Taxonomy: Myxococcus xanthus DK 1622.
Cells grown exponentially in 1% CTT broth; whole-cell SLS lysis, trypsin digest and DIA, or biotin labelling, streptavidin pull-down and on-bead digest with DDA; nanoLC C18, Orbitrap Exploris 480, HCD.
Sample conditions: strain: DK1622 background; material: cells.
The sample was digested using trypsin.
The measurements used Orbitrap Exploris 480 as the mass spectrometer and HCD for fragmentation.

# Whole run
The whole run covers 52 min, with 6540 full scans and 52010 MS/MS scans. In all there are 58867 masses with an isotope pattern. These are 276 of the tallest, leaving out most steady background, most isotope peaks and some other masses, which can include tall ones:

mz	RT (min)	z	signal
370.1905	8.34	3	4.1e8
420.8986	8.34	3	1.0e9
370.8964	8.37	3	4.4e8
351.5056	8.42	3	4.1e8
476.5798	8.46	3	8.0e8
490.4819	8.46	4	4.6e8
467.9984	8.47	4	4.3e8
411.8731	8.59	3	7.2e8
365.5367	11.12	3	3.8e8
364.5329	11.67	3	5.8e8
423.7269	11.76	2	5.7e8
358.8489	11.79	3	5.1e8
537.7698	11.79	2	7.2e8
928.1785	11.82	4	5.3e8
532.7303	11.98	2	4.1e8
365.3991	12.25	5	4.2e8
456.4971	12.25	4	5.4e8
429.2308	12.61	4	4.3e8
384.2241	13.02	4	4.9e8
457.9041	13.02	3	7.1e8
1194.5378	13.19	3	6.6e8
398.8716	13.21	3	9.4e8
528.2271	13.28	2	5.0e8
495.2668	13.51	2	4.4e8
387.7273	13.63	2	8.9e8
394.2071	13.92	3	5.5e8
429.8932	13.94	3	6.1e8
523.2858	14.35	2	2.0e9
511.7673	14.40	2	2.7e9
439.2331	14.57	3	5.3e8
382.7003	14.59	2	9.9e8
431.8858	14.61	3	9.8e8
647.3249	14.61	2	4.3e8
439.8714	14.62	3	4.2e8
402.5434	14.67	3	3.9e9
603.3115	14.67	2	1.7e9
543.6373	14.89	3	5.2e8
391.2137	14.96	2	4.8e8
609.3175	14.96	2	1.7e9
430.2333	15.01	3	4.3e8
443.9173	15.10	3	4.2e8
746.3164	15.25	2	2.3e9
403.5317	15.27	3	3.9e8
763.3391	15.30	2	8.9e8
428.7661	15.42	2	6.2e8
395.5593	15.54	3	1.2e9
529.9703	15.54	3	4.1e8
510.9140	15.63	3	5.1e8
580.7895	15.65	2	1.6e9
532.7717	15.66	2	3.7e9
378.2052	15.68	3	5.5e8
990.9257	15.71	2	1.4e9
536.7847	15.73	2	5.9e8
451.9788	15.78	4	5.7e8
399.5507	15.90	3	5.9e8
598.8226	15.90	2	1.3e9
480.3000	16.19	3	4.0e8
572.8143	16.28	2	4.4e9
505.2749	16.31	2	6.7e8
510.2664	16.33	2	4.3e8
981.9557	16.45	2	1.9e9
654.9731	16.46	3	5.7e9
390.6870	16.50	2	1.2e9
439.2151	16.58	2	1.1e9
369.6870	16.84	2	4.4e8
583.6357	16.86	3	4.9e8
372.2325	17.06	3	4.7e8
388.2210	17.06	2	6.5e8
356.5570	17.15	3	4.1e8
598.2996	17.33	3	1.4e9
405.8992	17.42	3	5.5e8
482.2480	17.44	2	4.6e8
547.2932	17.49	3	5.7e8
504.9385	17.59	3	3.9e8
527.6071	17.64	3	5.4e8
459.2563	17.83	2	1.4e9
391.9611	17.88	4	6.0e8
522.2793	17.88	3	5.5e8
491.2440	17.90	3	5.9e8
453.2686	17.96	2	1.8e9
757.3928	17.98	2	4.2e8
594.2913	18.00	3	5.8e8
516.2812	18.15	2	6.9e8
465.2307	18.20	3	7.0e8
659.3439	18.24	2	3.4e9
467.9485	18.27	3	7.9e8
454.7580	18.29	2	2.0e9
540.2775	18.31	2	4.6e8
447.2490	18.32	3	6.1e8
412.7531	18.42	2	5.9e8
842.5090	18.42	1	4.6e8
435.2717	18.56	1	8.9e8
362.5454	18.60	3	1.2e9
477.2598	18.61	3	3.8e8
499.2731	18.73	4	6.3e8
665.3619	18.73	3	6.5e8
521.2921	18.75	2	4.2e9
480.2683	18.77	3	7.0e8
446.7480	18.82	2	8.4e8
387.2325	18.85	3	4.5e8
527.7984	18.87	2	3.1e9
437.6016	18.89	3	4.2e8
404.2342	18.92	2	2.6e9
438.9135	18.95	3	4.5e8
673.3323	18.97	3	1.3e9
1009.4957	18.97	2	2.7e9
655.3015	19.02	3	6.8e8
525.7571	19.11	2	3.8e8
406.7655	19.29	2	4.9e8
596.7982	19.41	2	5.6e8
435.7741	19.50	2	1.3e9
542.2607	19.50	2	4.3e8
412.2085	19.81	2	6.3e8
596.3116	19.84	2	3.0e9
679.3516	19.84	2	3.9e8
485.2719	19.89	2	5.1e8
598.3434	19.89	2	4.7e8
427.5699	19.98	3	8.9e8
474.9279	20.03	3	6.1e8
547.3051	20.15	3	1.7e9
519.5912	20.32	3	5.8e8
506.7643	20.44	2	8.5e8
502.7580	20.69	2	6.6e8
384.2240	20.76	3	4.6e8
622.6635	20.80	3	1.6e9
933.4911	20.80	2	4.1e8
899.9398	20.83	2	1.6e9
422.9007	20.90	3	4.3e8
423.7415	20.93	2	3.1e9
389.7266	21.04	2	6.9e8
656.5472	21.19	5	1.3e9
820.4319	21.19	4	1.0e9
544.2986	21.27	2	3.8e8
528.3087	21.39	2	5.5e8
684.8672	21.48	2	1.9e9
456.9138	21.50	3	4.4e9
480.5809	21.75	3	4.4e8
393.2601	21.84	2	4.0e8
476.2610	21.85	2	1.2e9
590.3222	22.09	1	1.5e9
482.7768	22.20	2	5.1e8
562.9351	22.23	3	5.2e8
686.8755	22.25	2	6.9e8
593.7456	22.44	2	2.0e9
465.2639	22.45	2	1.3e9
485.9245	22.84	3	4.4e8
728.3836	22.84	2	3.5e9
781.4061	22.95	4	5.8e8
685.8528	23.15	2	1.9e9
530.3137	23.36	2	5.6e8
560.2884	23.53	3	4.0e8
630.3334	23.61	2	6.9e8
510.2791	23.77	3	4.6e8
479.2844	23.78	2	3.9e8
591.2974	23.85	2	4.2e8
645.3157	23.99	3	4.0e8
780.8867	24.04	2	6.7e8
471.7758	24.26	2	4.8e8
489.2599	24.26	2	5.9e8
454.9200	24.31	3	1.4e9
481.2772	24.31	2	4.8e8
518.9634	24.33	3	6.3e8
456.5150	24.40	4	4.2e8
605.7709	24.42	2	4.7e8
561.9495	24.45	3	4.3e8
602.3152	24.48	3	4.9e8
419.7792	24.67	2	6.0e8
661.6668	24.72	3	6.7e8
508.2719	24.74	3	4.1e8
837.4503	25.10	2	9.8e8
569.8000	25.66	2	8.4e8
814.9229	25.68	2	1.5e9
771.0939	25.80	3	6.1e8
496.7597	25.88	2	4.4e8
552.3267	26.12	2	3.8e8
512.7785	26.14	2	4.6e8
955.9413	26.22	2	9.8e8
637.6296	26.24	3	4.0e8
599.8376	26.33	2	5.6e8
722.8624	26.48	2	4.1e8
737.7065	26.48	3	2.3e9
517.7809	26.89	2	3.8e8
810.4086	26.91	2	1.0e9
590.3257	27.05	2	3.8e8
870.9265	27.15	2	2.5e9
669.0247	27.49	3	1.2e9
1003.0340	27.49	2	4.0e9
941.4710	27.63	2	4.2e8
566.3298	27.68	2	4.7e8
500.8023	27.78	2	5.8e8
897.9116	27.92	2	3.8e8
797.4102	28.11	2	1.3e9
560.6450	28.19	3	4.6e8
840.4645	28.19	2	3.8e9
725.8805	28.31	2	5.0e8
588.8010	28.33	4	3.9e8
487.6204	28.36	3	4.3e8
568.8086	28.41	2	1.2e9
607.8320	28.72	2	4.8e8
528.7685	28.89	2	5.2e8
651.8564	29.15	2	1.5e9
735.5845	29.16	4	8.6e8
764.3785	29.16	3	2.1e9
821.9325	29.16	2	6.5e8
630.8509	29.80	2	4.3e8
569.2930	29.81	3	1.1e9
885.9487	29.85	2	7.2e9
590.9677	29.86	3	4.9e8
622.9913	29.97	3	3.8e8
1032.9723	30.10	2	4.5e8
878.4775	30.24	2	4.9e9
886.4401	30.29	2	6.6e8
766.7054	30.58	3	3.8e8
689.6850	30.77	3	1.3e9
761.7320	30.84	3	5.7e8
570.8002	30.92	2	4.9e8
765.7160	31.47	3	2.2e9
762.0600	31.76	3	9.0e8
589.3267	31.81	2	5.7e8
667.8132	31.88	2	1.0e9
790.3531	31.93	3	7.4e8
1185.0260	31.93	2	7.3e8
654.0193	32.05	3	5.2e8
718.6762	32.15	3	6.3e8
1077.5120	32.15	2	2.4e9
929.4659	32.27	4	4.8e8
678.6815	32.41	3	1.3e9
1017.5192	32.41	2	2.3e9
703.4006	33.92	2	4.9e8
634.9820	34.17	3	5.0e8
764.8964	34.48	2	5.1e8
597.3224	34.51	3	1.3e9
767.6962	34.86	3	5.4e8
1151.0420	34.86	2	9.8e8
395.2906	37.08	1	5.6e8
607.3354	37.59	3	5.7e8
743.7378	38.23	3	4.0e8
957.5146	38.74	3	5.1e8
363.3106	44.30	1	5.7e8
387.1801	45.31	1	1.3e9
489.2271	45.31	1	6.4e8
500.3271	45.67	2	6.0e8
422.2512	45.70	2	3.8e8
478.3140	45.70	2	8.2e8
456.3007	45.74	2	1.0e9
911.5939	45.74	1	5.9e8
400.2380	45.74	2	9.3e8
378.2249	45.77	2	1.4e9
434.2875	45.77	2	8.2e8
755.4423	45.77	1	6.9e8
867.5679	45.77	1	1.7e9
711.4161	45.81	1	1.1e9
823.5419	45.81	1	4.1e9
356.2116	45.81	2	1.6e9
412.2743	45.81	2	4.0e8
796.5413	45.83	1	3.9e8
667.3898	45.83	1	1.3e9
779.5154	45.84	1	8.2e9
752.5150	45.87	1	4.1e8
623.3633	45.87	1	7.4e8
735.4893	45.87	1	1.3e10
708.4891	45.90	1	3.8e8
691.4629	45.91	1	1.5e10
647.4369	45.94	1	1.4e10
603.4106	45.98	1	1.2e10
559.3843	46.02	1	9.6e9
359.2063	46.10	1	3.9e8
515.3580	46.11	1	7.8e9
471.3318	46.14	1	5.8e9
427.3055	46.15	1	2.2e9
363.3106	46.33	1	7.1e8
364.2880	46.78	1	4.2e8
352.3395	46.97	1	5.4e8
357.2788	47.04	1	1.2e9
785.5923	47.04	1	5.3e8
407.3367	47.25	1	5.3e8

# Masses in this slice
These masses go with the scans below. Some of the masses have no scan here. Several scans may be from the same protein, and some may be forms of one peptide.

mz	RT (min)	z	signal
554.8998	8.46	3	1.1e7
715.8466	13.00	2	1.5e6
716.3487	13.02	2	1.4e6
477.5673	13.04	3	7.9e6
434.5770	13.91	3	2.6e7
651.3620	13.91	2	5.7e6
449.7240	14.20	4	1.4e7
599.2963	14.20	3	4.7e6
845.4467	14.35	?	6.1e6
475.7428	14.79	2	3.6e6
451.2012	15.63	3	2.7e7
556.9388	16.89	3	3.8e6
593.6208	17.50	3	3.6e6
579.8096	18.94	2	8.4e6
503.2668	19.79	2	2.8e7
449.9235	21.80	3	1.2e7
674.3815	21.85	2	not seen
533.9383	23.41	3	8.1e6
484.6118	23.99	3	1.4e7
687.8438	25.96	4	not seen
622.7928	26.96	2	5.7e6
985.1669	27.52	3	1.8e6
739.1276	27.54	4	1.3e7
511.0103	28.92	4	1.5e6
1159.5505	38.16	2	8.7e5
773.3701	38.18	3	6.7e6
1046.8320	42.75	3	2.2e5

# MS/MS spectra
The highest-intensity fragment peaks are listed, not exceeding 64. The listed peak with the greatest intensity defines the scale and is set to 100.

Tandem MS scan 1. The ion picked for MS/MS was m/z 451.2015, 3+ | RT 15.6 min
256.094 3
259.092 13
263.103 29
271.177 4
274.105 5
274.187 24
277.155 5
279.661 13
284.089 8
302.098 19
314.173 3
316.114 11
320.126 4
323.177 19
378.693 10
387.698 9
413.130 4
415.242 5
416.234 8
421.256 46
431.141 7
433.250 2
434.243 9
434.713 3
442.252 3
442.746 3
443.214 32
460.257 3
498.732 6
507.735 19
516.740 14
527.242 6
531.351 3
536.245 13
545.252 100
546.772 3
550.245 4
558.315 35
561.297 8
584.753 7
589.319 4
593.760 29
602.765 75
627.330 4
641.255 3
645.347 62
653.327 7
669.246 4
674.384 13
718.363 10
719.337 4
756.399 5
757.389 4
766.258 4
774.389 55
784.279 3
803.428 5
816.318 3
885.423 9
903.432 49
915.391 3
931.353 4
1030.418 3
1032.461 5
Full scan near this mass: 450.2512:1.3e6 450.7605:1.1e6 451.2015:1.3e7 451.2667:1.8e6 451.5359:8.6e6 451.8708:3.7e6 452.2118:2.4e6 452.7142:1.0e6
ID: FDGEEESHFVR, 0.99
From: Restriction/modification enzyme (MXAN_1808, Q1DBB9)
Marked peaks: internal-EE at 259.092 | b(2) at 263.103 | y(2) at 274.187 | y(4)++ at 279.661 | internal-DGE-H2O at 284.089 | internal-DGE at 302.098 | y(5)-H2O++ at 314.173 | internal-GEE at 316.114 | b(3) at 320.126 | y(5)++ at 323.177 | y(6)-H2O++ at 378.693 | y(6)++ at 387.698 | y(3) at 421.256 | internal-DGEE at 431.141 | y(7)-H2O++ at 443.214 | y(8)-H2O++ at 507.735 | y(8)++ at 516.740 | y(9)-H2O++ at 536.245 | y(9)++ at 545.252 | y(4) at 558.315 | y(10)-H2O++ at 593.760 | y(10)++ at 602.765 | y(5) at 645.347 | y(6) at 774.389 | y(7)-H2O at 885.423 | y(7) at 903.432

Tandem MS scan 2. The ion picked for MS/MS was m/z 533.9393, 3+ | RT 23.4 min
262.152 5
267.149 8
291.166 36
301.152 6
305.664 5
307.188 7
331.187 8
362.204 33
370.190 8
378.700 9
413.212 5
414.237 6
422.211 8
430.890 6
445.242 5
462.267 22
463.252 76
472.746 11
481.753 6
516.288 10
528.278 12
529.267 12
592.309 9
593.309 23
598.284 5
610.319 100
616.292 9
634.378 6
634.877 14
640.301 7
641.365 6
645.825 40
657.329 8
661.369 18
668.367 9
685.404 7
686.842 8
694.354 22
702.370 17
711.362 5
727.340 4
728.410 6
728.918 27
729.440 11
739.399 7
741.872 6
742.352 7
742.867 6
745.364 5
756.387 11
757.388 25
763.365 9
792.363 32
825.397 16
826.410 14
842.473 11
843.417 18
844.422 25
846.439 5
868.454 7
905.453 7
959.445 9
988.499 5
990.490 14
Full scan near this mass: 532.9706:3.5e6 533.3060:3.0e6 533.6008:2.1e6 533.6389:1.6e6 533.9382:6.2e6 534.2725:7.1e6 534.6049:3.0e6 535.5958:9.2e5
ID: VQKGDIDSFFTASGK, 0.99
From: Restriction/modification enzyme (MXAN_1808, Q1DBB9)
Marked peaks: y(3) at 291.166 | internal-KGD at 301.152 | y(6)++ at 305.664 | y(4) at 362.204 | b(7)++ at 378.700 | b(8)-H2O++ at 413.212 | internal-KGDI at 414.237 | b(8)++ at 422.211 | y(5)-H2O at 445.242 | y(5) at 463.252 | b(5) at 528.278 | y(6)-H2O at 592.309 | y(6) at 610.319 | b(6) at 641.365 | y(13)++ at 686.842 | y(14)-H2O++ at 741.872 | y(14)-NH3++ at 742.352 | b(7) at 756.387 | y(7) at 757.388 | b(8) at 843.417 | y(8) at 844.422 | y(9) at 959.445 | b(9) at 990.490

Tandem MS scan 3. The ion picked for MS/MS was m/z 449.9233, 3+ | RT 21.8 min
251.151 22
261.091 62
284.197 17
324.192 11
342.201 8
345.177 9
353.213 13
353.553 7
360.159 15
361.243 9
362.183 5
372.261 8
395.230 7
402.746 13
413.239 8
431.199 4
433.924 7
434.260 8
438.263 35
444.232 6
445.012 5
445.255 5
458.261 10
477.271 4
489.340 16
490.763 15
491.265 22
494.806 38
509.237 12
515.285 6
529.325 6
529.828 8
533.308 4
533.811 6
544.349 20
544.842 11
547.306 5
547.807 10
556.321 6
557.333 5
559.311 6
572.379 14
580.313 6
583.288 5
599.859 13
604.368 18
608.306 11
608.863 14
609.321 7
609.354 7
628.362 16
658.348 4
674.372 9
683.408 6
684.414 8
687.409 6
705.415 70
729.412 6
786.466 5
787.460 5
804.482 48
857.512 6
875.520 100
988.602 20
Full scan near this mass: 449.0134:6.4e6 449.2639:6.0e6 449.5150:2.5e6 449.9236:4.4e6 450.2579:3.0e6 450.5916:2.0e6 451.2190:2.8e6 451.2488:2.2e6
ID: MEVIAVTDKITK, 0.99
From: Restriction/modification enzyme (MXAN_1808, Q1DBB9)
Marked peaks: b(2) at 261.091 | internal-VIA at 284.197 | internal-EVI-H2O at 324.192 | internal-EVI at 342.201 | internal-TDK at 345.177 | y(6)++ at 353.213 | b(3) at 360.159 | y(3) at 361.243 | y(7)++ at 402.746 | internal-EVIA at 413.239 | y(8)++ at 438.263 | internal-TDKI at 458.261 | y(4) at 489.340 | y(9)++ at 494.806 | y(11)-H2O++ at 599.859 | y(5) at 604.368 | y(11)++ at 608.863 | y(6)-H2O at 687.409 | y(6) at 705.415 | y(7)-H2O at 786.466 | y(7)-NH3 at 787.460 | y(7) at 804.482 | y(8)-H2O at 857.512 | y(8) at 875.520 | y(9) at 988.602
Likely also present: HLEEVKPFLQSIKPK/4 at m/z 449.01, with b(2) at 251.151 | y(3) at 372.261 | b(4) at 509.237 | y(5) at 572.379 | b(5) at 608.306

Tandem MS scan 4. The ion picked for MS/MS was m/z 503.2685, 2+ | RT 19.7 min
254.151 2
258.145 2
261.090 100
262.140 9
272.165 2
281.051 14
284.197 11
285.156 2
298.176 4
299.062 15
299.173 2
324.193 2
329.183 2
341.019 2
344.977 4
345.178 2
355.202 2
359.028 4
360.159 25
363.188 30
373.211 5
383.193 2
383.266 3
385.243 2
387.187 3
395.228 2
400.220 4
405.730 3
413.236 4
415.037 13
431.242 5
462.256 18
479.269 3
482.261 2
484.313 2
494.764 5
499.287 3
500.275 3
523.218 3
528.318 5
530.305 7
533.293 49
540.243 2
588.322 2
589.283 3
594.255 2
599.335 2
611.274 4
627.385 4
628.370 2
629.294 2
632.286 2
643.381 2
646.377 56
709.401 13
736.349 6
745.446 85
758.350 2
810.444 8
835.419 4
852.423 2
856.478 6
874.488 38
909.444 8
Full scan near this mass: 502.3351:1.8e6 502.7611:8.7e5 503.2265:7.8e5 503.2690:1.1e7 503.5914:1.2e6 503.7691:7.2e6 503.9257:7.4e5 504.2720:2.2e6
Against scan 3, the neutral mass is about 342.23 Da lighter. The peaks in common include scan 3's b(2) and b(3). Moved by the same mass: that scan's y(5) to 262.140 (y(2) here), y(6) to 363.188 (y(3) here), y(7) to 462.256 (y(4) here), y(8) to 533.293 (y(5) here), y(9) to 646.377 (y(6) here).
ID: MEVIAVTDK, 0.99
From: Restriction/modification enzyme (MXAN_1808, Q1DBB9)
Marked peaks: y(5)-H2O++ at 258.145 | b(2) at 261.090 | y(2) at 262.140 | internal-VIA at 284.197 | y(3)-H2O at 345.178 | b(3) at 360.159 | y(3) at 363.188 | internal-VIAV at 383.266 | internal-IAVT at 385.243 | internal-AVTD at 387.187 | y(4) at 462.256 | y(5) at 533.293 | y(6)-H2O at 628.370 | y(6) at 646.377 | y(7) at 745.446 | y(8)-H2O at 856.478 | y(8) at 874.488

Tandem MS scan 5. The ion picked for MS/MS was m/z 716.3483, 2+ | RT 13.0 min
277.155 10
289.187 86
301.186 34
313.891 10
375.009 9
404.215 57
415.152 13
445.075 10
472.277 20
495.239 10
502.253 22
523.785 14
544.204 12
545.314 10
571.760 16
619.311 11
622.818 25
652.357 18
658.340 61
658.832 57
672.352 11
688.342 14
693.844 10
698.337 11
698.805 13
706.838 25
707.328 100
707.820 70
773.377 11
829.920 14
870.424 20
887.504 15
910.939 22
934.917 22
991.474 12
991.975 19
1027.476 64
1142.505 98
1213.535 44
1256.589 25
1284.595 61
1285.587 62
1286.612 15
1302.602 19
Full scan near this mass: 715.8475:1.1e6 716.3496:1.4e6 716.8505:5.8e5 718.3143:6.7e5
ID: DANNELRVDDAAK picked at isotope +1, 0.99
From: Restriction/modification enzyme (MXAN_1808, Q1DBB9)
Marked peaks: y(3) at 289.187 | y(4) at 404.215 | b(4) at 415.152 | b(5) at 544.204 | b(10)++ at 571.760 | y(11)++ at 622.818 | y(12)++ at 658.340 | parent-H2O++ at 706.838 | parent-NH3++ at 707.328 | y(8) at 887.504 | b(9) at 1027.476 | b(10) at 1142.505 | b(11) at 1213.535 | a(12) at 1256.589 | b(12) at 1284.595

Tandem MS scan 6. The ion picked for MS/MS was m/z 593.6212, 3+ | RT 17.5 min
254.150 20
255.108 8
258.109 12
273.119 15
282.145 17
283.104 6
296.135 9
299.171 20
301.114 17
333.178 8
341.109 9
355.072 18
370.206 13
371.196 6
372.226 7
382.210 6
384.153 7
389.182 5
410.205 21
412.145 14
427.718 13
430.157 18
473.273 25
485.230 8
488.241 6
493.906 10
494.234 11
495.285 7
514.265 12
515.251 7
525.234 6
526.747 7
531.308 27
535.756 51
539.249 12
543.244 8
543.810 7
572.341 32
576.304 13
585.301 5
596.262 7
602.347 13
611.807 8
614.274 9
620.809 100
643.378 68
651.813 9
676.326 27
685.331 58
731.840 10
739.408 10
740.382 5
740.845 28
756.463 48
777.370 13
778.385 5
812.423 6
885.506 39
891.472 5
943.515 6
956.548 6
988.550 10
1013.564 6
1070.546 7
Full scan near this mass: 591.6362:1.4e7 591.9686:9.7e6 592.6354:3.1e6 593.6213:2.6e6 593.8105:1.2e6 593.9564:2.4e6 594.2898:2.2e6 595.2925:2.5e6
ID: (-17.03)-QGLQEGITDDHAPMKR, 0.99
From: Restriction/modification enzyme (MXAN_1808, Q1DBB9)
Marked peaks: a(3) at 254.150 | internal-QE at 258.109 | b(3) at 282.145 | internal-GLQ at 299.171 | y(6)++ at 370.206 | a(4) at 382.210 | b(4) at 410.205 | y(7)++ at 427.718 | y(8)++ at 485.230 | y(9)-H2O++ at 526.747 | y(4) at 531.308 | y(9)++ at 535.756 | b(5) at 539.249 | b(6) at 596.262 | y(5) at 602.347 | y(11)-H2O++ at 611.807 | y(11)++ at 620.809 | y(12)-H2O++ at 676.326 | y(12)++ at 685.331 | y(6) at 739.408 | y(13)-NH3++ at 740.845

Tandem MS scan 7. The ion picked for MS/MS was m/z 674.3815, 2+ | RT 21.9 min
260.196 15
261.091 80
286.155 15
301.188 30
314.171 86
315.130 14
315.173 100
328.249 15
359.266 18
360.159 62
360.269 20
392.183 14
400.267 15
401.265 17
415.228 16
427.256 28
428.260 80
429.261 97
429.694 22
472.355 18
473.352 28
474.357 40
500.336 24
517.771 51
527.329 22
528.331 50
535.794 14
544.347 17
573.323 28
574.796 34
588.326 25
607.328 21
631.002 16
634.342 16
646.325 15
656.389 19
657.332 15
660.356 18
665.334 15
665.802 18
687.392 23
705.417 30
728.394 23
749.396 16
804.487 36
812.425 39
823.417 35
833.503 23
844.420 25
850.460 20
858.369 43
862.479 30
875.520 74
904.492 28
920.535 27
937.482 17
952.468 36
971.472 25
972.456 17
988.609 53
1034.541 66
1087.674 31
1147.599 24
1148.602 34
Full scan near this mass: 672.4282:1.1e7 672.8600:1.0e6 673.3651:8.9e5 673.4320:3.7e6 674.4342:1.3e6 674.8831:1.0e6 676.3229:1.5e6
Same neutral mass as scan 3, in a different charge state and at about the same time. Shared peaks include that scan's b(2), b(3), y(6), y(7), y(8) and y(9).
ID: MEVIAVTDKITK, 0.90
From: Restriction/modification enzyme (MXAN_1808, Q1DBB9)
Marked peaks: b(2) at 261.091 | b(3) at 360.159 | y(8)-H2O++ at 429.261 | y(10)++ at 544.347 | y(6) at 705.417 | y(7) at 804.487 | y(8) at 875.520 | y(9) at 988.609 | y(10) at 1087.674

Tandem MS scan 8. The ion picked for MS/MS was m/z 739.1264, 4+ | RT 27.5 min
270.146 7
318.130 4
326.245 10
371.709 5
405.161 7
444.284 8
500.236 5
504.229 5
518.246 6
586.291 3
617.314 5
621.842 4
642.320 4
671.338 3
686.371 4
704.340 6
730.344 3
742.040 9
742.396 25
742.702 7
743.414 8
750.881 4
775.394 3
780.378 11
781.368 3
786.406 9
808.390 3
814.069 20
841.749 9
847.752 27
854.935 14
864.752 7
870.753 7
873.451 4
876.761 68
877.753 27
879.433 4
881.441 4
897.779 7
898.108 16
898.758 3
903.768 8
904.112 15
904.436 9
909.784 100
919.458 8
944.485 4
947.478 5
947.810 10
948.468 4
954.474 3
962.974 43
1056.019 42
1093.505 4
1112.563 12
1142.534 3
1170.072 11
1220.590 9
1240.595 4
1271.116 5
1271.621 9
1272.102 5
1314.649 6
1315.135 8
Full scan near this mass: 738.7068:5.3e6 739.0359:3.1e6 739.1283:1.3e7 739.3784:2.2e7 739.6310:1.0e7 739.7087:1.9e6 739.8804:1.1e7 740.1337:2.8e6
ID: IIVSTTDLWSEHAEEALRDQNTPVTK, 0.99
From: Restriction/modification enzyme (MXAN_1808, Q1DBB9)
Marked peaks: internal-TTD at 318.130 | b(3) at 326.245 | internal-STTD at 405.161 | y(4) at 444.284 | y(11)++ at 621.842 | y(17)+++ at 642.320 | y(12)++ at 686.371 | y(18)+++ at 704.340 | y(19)+++ at 742.040 | y(13)++ at 750.881 | y(20)+++ at 780.378 | y(14)++ at 786.406 | y(21)+++ at 814.069 | y(22)+++ at 847.752 | y(15)++ at 854.935 | y(23)+++ at 876.761 | y(24)+++ at 909.784 | y(16)++ at 919.458 | y(25)+++ at 947.478 | y(25)+++ 13C at 947.810 | b(17)++ at 948.468 | y(17)-NH3++ at 954.474 | y(17)++ at 962.974 | y(18)++ at 1056.019 | y(19)++ at 1112.563 | y(20)++ at 1170.072 | y(21)++ at 1220.590 | y(22)++ at 1271.116 | y(22)++ 13C at 1271.621 | y(23)++ at 1314.649

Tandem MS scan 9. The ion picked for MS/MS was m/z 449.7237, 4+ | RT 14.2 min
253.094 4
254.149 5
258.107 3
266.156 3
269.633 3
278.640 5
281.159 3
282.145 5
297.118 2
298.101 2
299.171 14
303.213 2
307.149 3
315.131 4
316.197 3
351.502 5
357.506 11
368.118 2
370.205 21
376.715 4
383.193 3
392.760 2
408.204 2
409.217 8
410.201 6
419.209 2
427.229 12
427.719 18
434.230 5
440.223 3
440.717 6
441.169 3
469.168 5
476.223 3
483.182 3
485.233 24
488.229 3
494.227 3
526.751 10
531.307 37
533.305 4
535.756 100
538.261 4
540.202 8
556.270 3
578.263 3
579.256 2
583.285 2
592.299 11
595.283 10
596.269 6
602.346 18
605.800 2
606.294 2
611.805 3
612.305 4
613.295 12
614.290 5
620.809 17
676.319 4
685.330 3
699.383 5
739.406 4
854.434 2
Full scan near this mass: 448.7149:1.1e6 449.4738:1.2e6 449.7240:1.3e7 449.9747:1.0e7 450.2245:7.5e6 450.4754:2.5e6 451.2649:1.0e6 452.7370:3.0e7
Against scan 6, the neutral mass is about 17.02 Da heavier. Shared peaks include scan 6's y(5), y(6), y(6)++, y(7)++, y(8)++, y(9)++, y(11)++ and y(12)++. Shifted by that mass: scan 6's b(3) to 299.171, b(4) to 427.229, b(5) to 556.270, b(6) to 613.295.
ID: QGLQEGITDDHAPMKR, 0.99
From: Restriction/modification enzyme (MXAN_1808, Q1DBB9)
Marked peaks: internal-DH at 253.094 | internal-QE at 258.107 | y(4)++ at 266.156 | b(3)-H2O at 281.159 | b(3)-NH3 at 282.145 | internal-QEG-H2O at 297.118 | b(3) at 299.171 | y(2) at 303.213 | internal-QEG at 315.131 | y(9)+++ at 357.506 | internal-DDH at 368.118 | y(6)++ at 370.205 | b(4)-H2O at 409.217 | b(4)-NH3 at 410.201 | y(7)-NH3++ at 419.209 | b(4) at 427.229 | y(7)++ at 427.719 | internal-TDDH at 469.168 | y(8)-H2O++ at 476.223 | y(8)++ at 485.233 | y(9)-H2O++ at 526.751 | y(4) at 531.307 | y(9)++ at 535.756 | b(5)-H2O at 538.261 | b(5) at 556.270 | y(10)++ at 592.299 | b(6)-H2O at 595.283 | b(6)-NH3 at 596.269 | y(5) at 602.346 | y(11)-H2O++ at 611.805 | y(11)-H2O++ 13C at 612.305 | b(6) at 613.295 | y(11)++ at 620.809 | y(12)-H2O++ at 676.319 | y(12)++ at 685.330 | y(6) at 739.406 | y(7) at 854.434

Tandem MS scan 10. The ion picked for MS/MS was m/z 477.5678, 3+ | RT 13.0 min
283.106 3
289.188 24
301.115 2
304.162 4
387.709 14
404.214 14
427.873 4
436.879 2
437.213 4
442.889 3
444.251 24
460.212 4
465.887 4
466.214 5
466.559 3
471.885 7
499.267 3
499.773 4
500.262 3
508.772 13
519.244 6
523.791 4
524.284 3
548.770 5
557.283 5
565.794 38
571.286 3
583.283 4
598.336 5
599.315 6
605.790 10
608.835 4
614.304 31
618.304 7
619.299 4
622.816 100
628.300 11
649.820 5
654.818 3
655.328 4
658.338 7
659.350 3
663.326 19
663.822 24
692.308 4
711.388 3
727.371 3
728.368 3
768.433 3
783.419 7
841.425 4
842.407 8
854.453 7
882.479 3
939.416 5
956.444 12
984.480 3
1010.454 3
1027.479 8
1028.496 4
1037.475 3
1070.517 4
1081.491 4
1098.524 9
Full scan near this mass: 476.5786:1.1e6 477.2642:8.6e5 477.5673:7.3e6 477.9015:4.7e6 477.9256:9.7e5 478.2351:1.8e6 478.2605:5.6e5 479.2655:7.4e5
ID: DANNELRVDDAAK, 0.99
From: Restriction/modification enzyme (MXAN_1808, Q1DBB9)
Marked peaks: b(3)-H2O at 283.106 | y(3) at 289.188 | b(3) at 301.115 | y(7)++ at 387.709 | y(4) at 404.214 | y(8)++ at 444.251 | y(9)-H2O++ at 499.773 | y(9)-NH3++ at 500.262 | y(9)++ at 508.772 | y(5) at 519.244 | y(10)-NH3++ at 557.283 | y(10)++ at 565.794 | y(11)-NH3++ at 614.304 | y(6) at 618.304 | y(11)++ at 622.816 | y(12)-NH3++ at 649.820 | y(12)++ at 658.338 | b(9)-NH3 at 1010.454 | b(9) at 1027.479

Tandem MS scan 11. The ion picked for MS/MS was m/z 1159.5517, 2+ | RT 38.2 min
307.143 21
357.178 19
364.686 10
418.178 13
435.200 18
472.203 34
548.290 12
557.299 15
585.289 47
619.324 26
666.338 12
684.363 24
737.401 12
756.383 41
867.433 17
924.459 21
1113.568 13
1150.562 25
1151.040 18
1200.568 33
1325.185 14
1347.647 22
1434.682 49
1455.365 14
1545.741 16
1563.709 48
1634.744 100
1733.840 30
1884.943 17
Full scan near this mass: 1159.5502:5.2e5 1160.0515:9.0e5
ID: DAGIDLVAESFSDEIHAIQC(+57.02)K, 0.99
From: Restriction/modification enzyme (MXAN_1808, Q1DBB9)
Marked peaks: y(2) at 307.143 | b(4) at 357.178 | y(3)-NH3 at 418.178 | y(3) at 435.200 | b(5) at 472.203 | y(4) at 548.290 | b(6) at 585.289 | y(5) at 619.324 | b(7)-H2O at 666.338 | b(7) at 684.363 | y(6) at 756.383 | parent-H2O++ at 1150.562 | parent-NH3++ at 1151.040 | y(10) at 1200.568 | y(11) at 1347.647 | y(12) at 1434.682 | y(13) at 1563.709 | y(14) at 1634.744 | y(15) at 1733.840

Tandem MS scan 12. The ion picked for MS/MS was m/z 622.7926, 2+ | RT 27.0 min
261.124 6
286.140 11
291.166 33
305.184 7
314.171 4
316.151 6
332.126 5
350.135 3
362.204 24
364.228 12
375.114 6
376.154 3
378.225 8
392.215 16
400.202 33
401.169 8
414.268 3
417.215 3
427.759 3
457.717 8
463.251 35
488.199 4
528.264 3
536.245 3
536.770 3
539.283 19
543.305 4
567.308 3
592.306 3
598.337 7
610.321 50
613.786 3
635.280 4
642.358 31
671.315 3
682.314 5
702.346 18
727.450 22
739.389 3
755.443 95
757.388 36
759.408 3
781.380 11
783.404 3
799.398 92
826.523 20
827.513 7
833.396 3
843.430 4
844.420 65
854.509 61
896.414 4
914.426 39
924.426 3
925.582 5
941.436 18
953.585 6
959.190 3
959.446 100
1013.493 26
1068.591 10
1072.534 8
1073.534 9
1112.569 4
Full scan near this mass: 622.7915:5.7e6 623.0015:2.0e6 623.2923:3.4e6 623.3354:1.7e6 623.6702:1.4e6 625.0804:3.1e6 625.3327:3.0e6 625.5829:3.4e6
Compared with scan 2, the neutral mass is about 355.23 Da lighter. The peaks in common include scan 2's y(3), y(4), y(5), y(6), y(7), y(8) and y(9). Moved by the same mass: scan 2's b(6) to 286.140 (b(3) here), b(7) to 401.169 (b(4) here), b(8) to 488.199 (b(5) here).
ID: GDIDSFFTASGK, 0.99
From: Restriction/modification enzyme (MXAN_1808, Q1DBB9)
Marked peaks: b(3) at 286.140 | y(3) at 291.166 | internal-IDS at 316.151 | internal-DSF-H2O at 332.126 | internal-DSF at 350.135 | y(4) at 362.204 | b(4) at 401.169 | y(5) at 463.251 | b(5) at 488.199 | y(10)++ at 536.770 | y(6)-H2O at 592.306 | y(6) at 610.321 | parent-H2O++ at 613.786 | y(7) at 757.388 | y(8) at 844.420 | y(9)-H2O at 941.436 | y(9) at 959.446 | y(10) at 1072.534 | y(10) 13C at 1073.534
Likely also present: VREVTGLVVDPYFSGTK/3 at m/z 623.00, with y(3) at 305.184 | y(4) at 392.215 | y(5) at 539.283 | b(6) at 642.358 | y(6) at 702.346 | b(7) at 755.443 | y(7) at 799.398 | b(8) at 854.509 | y(8) at 914.426 | b(9) at 953.585 | y(9) at 1013.493 | y(10) at 1112.569

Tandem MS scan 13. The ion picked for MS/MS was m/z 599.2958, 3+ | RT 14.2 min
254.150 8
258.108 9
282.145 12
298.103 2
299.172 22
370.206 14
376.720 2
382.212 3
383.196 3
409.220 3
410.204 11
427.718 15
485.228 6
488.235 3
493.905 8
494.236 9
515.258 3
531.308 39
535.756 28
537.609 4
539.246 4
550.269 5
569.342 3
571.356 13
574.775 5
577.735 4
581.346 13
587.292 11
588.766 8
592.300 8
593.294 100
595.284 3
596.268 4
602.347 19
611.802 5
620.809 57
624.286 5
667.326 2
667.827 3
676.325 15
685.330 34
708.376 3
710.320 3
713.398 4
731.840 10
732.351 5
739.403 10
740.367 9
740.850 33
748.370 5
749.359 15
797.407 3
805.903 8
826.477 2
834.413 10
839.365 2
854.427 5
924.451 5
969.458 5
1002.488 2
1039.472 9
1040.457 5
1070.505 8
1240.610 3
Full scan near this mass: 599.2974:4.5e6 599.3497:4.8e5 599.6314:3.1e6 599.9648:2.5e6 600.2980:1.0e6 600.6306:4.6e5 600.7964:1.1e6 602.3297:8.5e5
The same neutral mass as scan 9, at another charge and at about the same time. Shared peaks include that scan's y(6)++, y(7), y(7)++, y(8)++, y(9)++, y(10)++, y(11)++ and y(12)++.
ID: QGLQEGITDDHAPMKR, 0.99
From: Restriction/modification enzyme (MXAN_1808, Q1DBB9)
Marked peaks: internal-QE at 258.108 | b(3)-NH3 at 282.145 | b(3) at 299.172 | y(6)++ at 370.206 | b(4)-H2O at 409.220 | b(4)-NH3 at 410.204 | y(7)++ at 427.718 | y(8)++ at 485.228 | y(4) at 531.308 | y(9)++ at 535.756 | b(5)-NH3 at 539.246 | b(11)-H2O++ at 588.766 | y(10)++ at 592.300 | parent-H2O+++ at 593.294 | b(6)-H2O at 595.284 | b(6)-NH3 at 596.268 | y(5) at 602.347 | y(11)-H2O++ at 611.802 | y(11)++ at 620.809 | b(12)-H2O++ at 624.286 | y(12)-H2O++ at 676.325 | y(12)++ at 685.330 | y(6) at 739.403 | y(13)-NH3++ at 740.850 | y(13)++ at 749.359 | y(14)++ at 805.903 | y(15)++ at 834.413 | y(7) at 854.427 | b(9)-H2O at 924.451 | y(8) at 969.458 | b(10)-H2O at 1039.472 | b(10)-NH3 at 1040.457 | y(9) at 1070.505 | y(11) at 1240.610

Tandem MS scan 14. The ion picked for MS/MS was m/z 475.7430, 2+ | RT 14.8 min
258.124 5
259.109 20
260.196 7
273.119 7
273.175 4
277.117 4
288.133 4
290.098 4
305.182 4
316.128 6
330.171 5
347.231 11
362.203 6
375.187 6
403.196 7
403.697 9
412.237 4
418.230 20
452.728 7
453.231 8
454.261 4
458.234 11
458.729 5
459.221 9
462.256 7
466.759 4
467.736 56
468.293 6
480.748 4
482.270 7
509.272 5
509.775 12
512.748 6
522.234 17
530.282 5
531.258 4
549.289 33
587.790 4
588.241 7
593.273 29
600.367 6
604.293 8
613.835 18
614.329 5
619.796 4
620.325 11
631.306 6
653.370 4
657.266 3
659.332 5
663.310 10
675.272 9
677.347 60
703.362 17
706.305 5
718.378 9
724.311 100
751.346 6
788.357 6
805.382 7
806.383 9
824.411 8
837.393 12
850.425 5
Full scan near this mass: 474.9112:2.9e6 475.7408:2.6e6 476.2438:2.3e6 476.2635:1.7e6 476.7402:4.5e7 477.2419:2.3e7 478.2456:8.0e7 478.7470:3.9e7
ID: LIMAC(+57.02)GTGK, 0.99
From: Restriction/modification enzyme (MXAN_1808, Q1DBB9)
Marked peaks: y(6)-H2O++ at 288.133 | y(3) at 305.182 | y(4) at 362.203 | y(5) at 522.234 | y(6) at 593.273 | y(7)-H2O at 706.305 | y(7) at 724.311 | y(8) at 837.393
Likely also present: QFGASDSLK/2 at m/z 476.74, with y(2) at 260.196 | y(3) at 347.231 | y(4) at 462.256 | y(5) at 549.289 | y(6) at 620.325 | y(7) at 677.347 | y(8) at 824.411

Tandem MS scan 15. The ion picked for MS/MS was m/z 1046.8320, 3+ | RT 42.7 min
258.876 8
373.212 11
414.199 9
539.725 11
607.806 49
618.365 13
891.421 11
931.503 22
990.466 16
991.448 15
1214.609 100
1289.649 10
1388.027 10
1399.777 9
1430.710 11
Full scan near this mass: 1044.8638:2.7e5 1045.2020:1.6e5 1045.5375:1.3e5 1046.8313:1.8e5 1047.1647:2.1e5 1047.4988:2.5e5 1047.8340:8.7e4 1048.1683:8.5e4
ID: NIADMFQAVVEAYQQSEPADGNAATSAALR, 0.60
From: Restriction/modification enzyme (MXAN_1808, Q1DBB9), if the peptide is right
Marked peaks: b(4) at 414.199 | y(13)++ at 607.806 | y(6) at 618.365 | b(8) at 891.421 | y(10) at 931.503 | b(9) at 990.466 | y(13) at 1214.609 | y(15) at 1430.710

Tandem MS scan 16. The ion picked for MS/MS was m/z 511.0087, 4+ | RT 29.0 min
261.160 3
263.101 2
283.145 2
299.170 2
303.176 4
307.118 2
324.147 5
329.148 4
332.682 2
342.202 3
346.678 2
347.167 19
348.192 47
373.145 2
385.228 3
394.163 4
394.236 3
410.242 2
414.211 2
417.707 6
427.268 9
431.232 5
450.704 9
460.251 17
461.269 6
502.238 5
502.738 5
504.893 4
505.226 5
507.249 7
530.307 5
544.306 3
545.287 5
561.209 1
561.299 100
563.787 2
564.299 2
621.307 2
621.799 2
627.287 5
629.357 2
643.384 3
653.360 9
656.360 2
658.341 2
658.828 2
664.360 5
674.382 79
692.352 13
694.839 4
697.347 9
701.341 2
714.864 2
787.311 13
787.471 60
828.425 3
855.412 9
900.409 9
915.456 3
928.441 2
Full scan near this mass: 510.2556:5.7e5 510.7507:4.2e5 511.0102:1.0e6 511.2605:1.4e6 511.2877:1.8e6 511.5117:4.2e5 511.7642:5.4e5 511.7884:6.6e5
ID: KQGLPEFDLIIC(+57.02)DEAHR, 0.99
From: Restriction/modification enzyme (MXAN_1808, Q1DBB9)
Marked peaks: y(6)++ at 394.163 | b(4)-NH3 at 410.242 | b(4) at 427.268 | y(7)++ at 450.704 | y(8)++ at 507.249 | y(9)++ at 563.787 | y(10)++ at 621.307 | y(5) at 627.287 | b(6) at 653.360 | y(11)++ at 694.839 | y(6) at 787.311 | y(14)-H2O++ at 855.412 | y(7) at 900.409 | b(8) at 915.456

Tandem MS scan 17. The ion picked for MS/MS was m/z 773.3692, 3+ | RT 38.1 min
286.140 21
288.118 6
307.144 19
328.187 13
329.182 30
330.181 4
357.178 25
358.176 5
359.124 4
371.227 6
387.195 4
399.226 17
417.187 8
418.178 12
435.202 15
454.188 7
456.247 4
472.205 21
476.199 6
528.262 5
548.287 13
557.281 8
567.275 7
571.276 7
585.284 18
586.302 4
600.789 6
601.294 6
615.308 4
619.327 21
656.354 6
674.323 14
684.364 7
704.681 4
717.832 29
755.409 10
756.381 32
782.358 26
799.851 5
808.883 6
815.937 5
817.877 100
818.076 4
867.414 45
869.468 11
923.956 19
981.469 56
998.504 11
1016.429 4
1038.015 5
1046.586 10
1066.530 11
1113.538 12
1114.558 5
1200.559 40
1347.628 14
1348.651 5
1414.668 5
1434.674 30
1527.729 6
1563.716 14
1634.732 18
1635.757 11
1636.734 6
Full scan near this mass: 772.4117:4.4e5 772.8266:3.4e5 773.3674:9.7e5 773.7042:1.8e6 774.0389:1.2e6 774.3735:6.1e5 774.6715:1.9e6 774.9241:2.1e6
The same neutral mass as scan 11, in a different charge state and at about the same time. Shared peaks include scan 11's y(4), y(5), y(6), y(10), y(11), y(12), y(13) and y(14).
ID: DAGIDLVAESFSDEIHAIQC(+57.02)K, 0.99
From: Restriction/modification enzyme (MXAN_1808, Q1DBB9)
Marked peaks: internal-GID at 286.140 | internal-AES at 288.118 | y(2) at 307.144 | internal-DLV at 328.187 | a(4) at 329.182 | b(4) at 357.178 | internal-GIDL at 399.226 | y(3)-NH3 at 418.178 | y(3) at 435.202 | b(5)-H2O at 454.188 | b(5) at 472.205 | y(4) at 548.287 | y(9)++ at 557.281 | b(6)-H2O at 567.275 | b(6) at 585.284 | y(10)++ at 600.789 | y(10)++ 13C at 601.294 | y(5) at 619.327 | y(11)++ at 674.323 | b(7) at 684.364 | y(12)++ at 717.832 | y(6) at 756.381 | y(13)++ at 782.358 | y(14)-H2O++ at 808.883 | y(14)++ at 817.877 | y(15)++ at 867.414 | y(7) at 869.468 | y(16)++ at 923.956 | y(17)++ at 981.469 | y(8) at 998.504 | y(18)++ at 1038.015 | y(19)++ at 1066.530 | y(9) at 1113.538 | y(10) at 1200.559 | y(11) at 1347.628 | y(12) at 1434.674 | y(13) at 1563.716 | y(14) at 1634.732

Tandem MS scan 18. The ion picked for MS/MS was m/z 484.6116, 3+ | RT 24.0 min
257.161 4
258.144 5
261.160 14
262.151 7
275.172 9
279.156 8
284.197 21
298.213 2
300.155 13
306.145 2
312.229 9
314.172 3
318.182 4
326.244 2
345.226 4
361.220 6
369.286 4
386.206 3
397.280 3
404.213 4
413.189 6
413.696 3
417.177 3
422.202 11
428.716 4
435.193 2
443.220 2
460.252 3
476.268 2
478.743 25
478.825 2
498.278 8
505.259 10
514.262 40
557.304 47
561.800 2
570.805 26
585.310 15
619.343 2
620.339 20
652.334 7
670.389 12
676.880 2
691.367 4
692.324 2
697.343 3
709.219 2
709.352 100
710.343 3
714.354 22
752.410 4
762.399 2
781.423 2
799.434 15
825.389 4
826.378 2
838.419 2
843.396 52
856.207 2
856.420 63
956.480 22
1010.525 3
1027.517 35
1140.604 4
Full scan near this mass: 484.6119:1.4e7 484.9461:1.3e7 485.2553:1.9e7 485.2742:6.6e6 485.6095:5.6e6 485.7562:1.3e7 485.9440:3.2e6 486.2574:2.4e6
ID: VIVLAIEESHVSR, 0.99
From: Restriction/modification enzyme (MXAN_1808, Q1DBB9)
Marked peaks: y(2) at 262.151 | internal-VLA at 284.197 | internal-LAI at 298.213 | b(3) at 312.229 | internal-AIE at 314.172 | internal-IVL at 326.244 | y(3) at 361.220 | internal-IVLA at 397.280 | y(7)++ at 422.202 | y(8)++ at 478.743 | y(4) at 498.278 | y(9)-H2O++ at 505.259 | y(9)++ at 514.262 | y(10)-H2O++ at 561.800 | y(10)++ at 570.805 | y(5) at 585.310 | y(11)++ at 620.339 | y(12)++ at 676.880 | y(6) at 714.354 | y(7)-H2O at 825.389 | y(7)-NH3 at 826.378 | y(7) at 843.396 | y(8) at 956.480 | y(9) at 1027.517 | y(10) at 1140.604
Likely also present: IFGFTEQK/2 at m/z 485.26, with b(2) at 261.160 | y(2) at 275.172 | b(3) at 318.182 | y(3) at 404.213 | y(5) at 652.334 | y(6) at 709.352 | y(7) at 856.420

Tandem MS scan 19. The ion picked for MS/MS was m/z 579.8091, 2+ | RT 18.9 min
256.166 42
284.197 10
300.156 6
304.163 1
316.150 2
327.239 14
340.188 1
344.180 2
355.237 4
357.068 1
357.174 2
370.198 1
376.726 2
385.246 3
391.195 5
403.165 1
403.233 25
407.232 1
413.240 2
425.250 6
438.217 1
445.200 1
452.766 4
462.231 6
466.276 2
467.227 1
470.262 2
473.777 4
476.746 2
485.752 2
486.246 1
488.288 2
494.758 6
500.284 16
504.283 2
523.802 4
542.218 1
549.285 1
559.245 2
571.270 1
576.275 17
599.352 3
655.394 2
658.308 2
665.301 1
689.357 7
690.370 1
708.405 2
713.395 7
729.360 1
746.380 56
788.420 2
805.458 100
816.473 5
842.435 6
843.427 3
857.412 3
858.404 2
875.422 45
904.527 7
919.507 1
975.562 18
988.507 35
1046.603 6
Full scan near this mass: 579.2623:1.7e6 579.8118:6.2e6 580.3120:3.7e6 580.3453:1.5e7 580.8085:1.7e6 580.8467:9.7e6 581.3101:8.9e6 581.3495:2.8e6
ID: AVLEGLNASER, 0.99
From: Restriction/modification enzyme (MXAN_1808, Q1DBB9)
Marked peaks: b(3) at 284.197 | internal-LEG at 300.156 | y(2) at 304.163 | a(4) at 385.246 | y(3) at 391.195 | b(4) at 413.240 | y(8)++ at 438.217 | y(4) at 462.231 | b(5) at 470.262 | y(9)-H2O++ at 485.752 | y(9)-NH3++ at 486.246 | y(9)++ at 494.758 | y(5)-NH3 at 559.245 | y(5) at 576.275 | y(6) at 689.357 | y(7)-NH3 at 729.360 | y(7) at 746.380 | y(8)-H2O at 857.412 | y(8)-NH3 at 858.404 | y(8) at 875.422 | y(9) at 988.507
Likely also present: IAAVPEIYKR/2 at m/z 580.34, with b(3) at 256.166 | b(4) at 355.237 | y(3) at 466.276 | y(5) at 708.405 | y(6) at 805.458 | y(7) at 904.527 | y(8) at 975.562 | y(9) at 1046.603

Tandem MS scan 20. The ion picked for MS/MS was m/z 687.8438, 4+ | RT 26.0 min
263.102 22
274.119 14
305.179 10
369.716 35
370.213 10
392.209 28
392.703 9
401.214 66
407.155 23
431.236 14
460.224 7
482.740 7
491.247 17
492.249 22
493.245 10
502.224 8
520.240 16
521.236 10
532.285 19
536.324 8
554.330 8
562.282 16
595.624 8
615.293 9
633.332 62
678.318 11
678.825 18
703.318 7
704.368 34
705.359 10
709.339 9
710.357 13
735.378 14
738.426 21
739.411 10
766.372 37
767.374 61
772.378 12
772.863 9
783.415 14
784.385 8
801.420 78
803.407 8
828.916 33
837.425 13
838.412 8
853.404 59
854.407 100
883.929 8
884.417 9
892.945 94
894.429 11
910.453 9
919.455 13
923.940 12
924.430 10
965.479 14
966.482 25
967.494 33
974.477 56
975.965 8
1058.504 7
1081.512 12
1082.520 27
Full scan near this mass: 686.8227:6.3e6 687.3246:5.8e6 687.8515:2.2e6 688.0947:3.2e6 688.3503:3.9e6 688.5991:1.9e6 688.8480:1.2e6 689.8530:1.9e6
ID: KKDDDTVQTFVHELQYPATTNAAR, 0.90
From: Restriction/modification enzyme (MXAN_1808, Q1DBB9)
Marked peaks: y(8)-H2O++ at 392.209 | y(8)++ at 401.214 | y(4) at 431.236 | y(9)++ at 482.740 | y(13)+++ at 491.247 | y(5) at 532.285 | b(15)+++ at 595.624 | y(6) at 633.332 | b(6) at 703.318 | y(7) at 704.368 | b(13)++ at 772.378 | y(8)-H2O at 783.415 | b(7)-H2O at 784.385 | y(8) at 801.420 | b(14)++ at 828.916 | b(15)-H2O++ at 883.929 | b(15)++ at 892.945 | b(16)-H2O++ at 965.479 | b(16)++ at 974.477
Likely also present: GSFDLSGFAGESAK/2 at m/z 686.82, with y(3) at 305.179 | b(4) at 407.155 | b(5) at 520.240 | y(6) at 562.282 | y(8) at 766.372 | y(9) at 853.404 | y(11) at 1081.512

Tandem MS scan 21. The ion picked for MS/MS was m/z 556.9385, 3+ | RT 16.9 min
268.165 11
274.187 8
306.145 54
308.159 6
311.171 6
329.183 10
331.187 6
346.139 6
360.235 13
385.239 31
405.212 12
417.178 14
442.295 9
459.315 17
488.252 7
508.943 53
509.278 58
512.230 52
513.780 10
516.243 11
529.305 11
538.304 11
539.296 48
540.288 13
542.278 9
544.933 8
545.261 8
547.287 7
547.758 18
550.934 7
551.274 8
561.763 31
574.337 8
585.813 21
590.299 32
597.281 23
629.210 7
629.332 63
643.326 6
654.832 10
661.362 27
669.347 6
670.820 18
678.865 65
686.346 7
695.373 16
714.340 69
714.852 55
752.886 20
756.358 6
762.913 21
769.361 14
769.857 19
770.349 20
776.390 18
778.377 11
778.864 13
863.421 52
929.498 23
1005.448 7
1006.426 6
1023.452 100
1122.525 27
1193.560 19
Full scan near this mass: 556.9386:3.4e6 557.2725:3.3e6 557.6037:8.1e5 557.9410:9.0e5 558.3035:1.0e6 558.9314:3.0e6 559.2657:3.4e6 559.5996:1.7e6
ID: IQSFAVC(+57.02)SDSDVGKR, 0.99
From: Restriction/modification enzyme (MXAN_1808, Q1DBB9)
Marked peaks: internal-SFA at 306.145 | b(3)-H2O at 311.171 | b(3) at 329.183 | y(6)++ at 331.187 | y(3) at 360.235 | internal-SFAV at 405.212 | y(9)++ at 512.230 | b(5) at 547.287 | parent-H2O+++ at 550.934 | y(10)++ at 561.763 | y(5) at 574.337 | y(11)++ at 597.281 | b(6)-NH3 at 629.332 | y(6) at 661.362 | y(12)++ at 670.820 | y(13)++ at 714.340 | y(14)-H2O++ at 769.361 | y(14)-NH3++ at 769.857 | y(7) at 776.390 | y(8) at 863.421 | y(9)-H2O at 1005.448 | y(9)-NH3 at 1006.426 | y(9) at 1023.452 | y(10) at 1122.525 | y(11) at 1193.560

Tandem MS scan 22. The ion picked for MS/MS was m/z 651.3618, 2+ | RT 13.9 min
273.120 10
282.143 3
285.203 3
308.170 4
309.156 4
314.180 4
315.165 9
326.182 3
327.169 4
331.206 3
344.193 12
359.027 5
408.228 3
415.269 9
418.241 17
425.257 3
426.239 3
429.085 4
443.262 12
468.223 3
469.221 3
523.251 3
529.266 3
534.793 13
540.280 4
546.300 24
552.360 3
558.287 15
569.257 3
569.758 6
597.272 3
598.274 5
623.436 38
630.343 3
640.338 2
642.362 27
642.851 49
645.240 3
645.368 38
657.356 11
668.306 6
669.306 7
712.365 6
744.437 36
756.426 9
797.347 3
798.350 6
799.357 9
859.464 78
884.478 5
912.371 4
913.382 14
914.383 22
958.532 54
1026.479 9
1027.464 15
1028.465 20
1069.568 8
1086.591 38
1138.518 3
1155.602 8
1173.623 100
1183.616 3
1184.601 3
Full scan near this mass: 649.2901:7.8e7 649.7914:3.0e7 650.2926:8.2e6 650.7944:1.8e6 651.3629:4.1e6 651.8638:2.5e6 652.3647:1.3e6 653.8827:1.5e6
ID: KSQVDVVQSVGR, 0.99
From: Restriction/modification enzyme (MXAN_1808, Q1DBB9)
Marked peaks: y(3)-NH3 at 314.180 | internal-SQV at 315.165 | b(3)-H2O at 326.182 | b(3)-NH3 at 327.169 | y(3) at 331.206 | b(3) at 344.193 | a(4) at 415.269 | y(4) at 418.241 | b(4)-NH3 at 426.239 | b(4) at 443.262 | y(10)-H2O++ at 534.793 | b(5)-H2O at 540.280 | y(5) at 546.300 | b(5) at 558.287 | parent-H2O++ at 642.362 | parent-NH3++ at 642.851 | y(6) at 645.368 | b(6) at 657.356 | y(7) at 744.437 | b(7) at 756.426 | y(8) at 859.464 | b(8) at 884.478 | y(9) at 958.532 | y(10)-NH3 at 1069.568 | y(10) at 1086.591 | y(11)-H2O at 1155.602 | y(11) at 1173.623

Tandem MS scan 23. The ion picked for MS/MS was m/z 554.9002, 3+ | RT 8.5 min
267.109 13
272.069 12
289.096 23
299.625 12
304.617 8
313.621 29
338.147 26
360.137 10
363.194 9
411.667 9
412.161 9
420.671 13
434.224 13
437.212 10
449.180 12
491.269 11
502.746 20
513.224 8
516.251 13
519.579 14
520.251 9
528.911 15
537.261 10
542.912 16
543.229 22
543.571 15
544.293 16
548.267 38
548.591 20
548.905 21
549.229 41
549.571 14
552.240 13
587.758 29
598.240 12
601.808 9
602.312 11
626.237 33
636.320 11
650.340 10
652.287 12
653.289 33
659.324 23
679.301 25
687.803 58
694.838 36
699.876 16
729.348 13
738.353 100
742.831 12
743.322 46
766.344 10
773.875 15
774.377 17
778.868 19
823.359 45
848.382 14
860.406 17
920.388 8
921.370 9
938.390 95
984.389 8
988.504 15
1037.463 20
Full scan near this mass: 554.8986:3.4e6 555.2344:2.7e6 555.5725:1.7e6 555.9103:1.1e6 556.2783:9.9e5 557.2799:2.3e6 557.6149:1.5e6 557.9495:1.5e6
ID: C(+57.02)QAEHVDGSMNASEK, 0.99
From: Restriction/modification enzyme (MXAN_1808, Q1DBB9)
Marked peaks: internal-EH at 267.109 | b(2)-NH3 at 272.069 | b(2) at 289.096 | b(5)-H2O++ at 304.617 | b(5)++ at 313.621 | internal-AEH at 338.147 | b(3) at 360.137 | y(3) at 363.194 | b(7)-H2O++ at 411.667 | b(7)-NH3++ at 412.161 | b(7)++ at 420.671 | y(4) at 434.224 | internal-AEHV at 437.212 | b(8)++ at 449.180 | y(5) at 548.267 | parent-H2O+++ at 548.905 | parent-NH3+++ at 549.229 | y(11)++ at 587.758 | a(5) at 598.240 | b(5) at 626.237 | y(12)++ at 652.287 | y(6) at 679.301 | y(13)++ at 687.803 | y(14)-H2O++ at 742.831 | y(14)-NH3++ at 743.322 | y(7) at 766.344 | y(8) at 823.359 | y(9)-H2O at 920.388 | y(9)-NH3 at 921.370 | y(9) at 938.390 | b(9) at 984.389 | y(10) at 1037.463

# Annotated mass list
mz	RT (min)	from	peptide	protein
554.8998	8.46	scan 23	C(+57.02)QAEHVDGSMNASEK	Restriction/modification enzyme (Q1DBB9)
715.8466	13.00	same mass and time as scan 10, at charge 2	DANNELRVDDAAK	Restriction/modification enzyme (Q1DBB9)
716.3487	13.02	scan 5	DANNELRVDDAAK picked at isotope +1	Restriction/modification enzyme (Q1DBB9)
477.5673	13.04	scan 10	DANNELRVDDAAK	Restriction/modification enzyme (Q1DBB9)
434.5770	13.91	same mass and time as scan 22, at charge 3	KSQVDVVQSVGR	Restriction/modification enzyme (Q1DBB9)
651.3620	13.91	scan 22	KSQVDVVQSVGR	Restriction/modification enzyme (Q1DBB9)
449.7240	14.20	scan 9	QGLQEGITDDHAPMKR	Restriction/modification enzyme (Q1DBB9)
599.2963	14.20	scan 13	QGLQEGITDDHAPMKR	Restriction/modification enzyme (Q1DBB9)
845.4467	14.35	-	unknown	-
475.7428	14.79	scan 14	LIMAC(+57.02)GTGK	Restriction/modification enzyme (Q1DBB9)
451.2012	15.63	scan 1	FDGEEESHFVR	Restriction/modification enzyme (Q1DBB9)
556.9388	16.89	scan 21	IQSFAVC(+57.02)SDSDVGKR	Restriction/modification enzyme (Q1DBB9)
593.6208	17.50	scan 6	(-17.03)-QGLQEGITDDHAPMKR	Restriction/modification enzyme (Q1DBB9)
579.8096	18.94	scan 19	AVLEGLNASER	Restriction/modification enzyme (Q1DBB9)
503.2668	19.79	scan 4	MEVIAVTDK	Restriction/modification enzyme (Q1DBB9)
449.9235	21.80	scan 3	MEVIAVTDKITK	Restriction/modification enzyme (Q1DBB9)
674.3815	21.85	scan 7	MEVIAVTDKITK	Restriction/modification enzyme (Q1DBB9)
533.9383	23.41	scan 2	VQKGDIDSFFTASGK	Restriction/modification enzyme (Q1DBB9)
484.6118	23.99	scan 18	VIVLAIEESHVSR	Restriction/modification enzyme (Q1DBB9)
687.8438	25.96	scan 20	KKDDDTVQTFVHELQYPATTNAAR	Restriction/modification enzyme (Q1DBB9)
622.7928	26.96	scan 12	GDIDSFFTASGK	Restriction/modification enzyme (Q1DBB9)
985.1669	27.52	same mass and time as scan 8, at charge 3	IIVSTTDLWSEHAEEALRDQNTPVTK	Restriction/modification enzyme (Q1DBB9)
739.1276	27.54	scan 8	IIVSTTDLWSEHAEEALRDQNTPVTK	Restriction/modification enzyme (Q1DBB9)
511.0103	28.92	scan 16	KQGLPEFDLIIC(+57.02)DEAHR	Restriction/modification enzyme (Q1DBB9)
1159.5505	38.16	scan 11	DAGIDLVAESFSDEIHAIQC(+57.02)K	Restriction/modification enzyme (Q1DBB9)
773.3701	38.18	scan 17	DAGIDLVAESFSDEIHAIQC(+57.02)K	Restriction/modification enzyme (Q1DBB9)
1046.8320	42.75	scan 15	NIADMFQAVVEAYQQSEPADGNAATSAALR (uncertain)	Restriction/modification enzyme (Q1DBB9), if the peptide is right

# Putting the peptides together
- Scans 1, 2, 3, 4, 5, 6, 7, 8, 9, 10, 11, 12, 13, 14, 16, 17, 18, 19, 20, 21, 22 and 23: 17 peptides of Restriction/modification enzyme (MXAN_1808, Q1DBB9). These scans cover residues 62-82, 90-104, 111-136, 176-186, 189-197, 240-254, 256-279, 312-328, 334-344, 413-425, 433-445, 456-471, 524-538, 582-593 and 664-675 of its 1656 residues. Scan 15 may belong here too.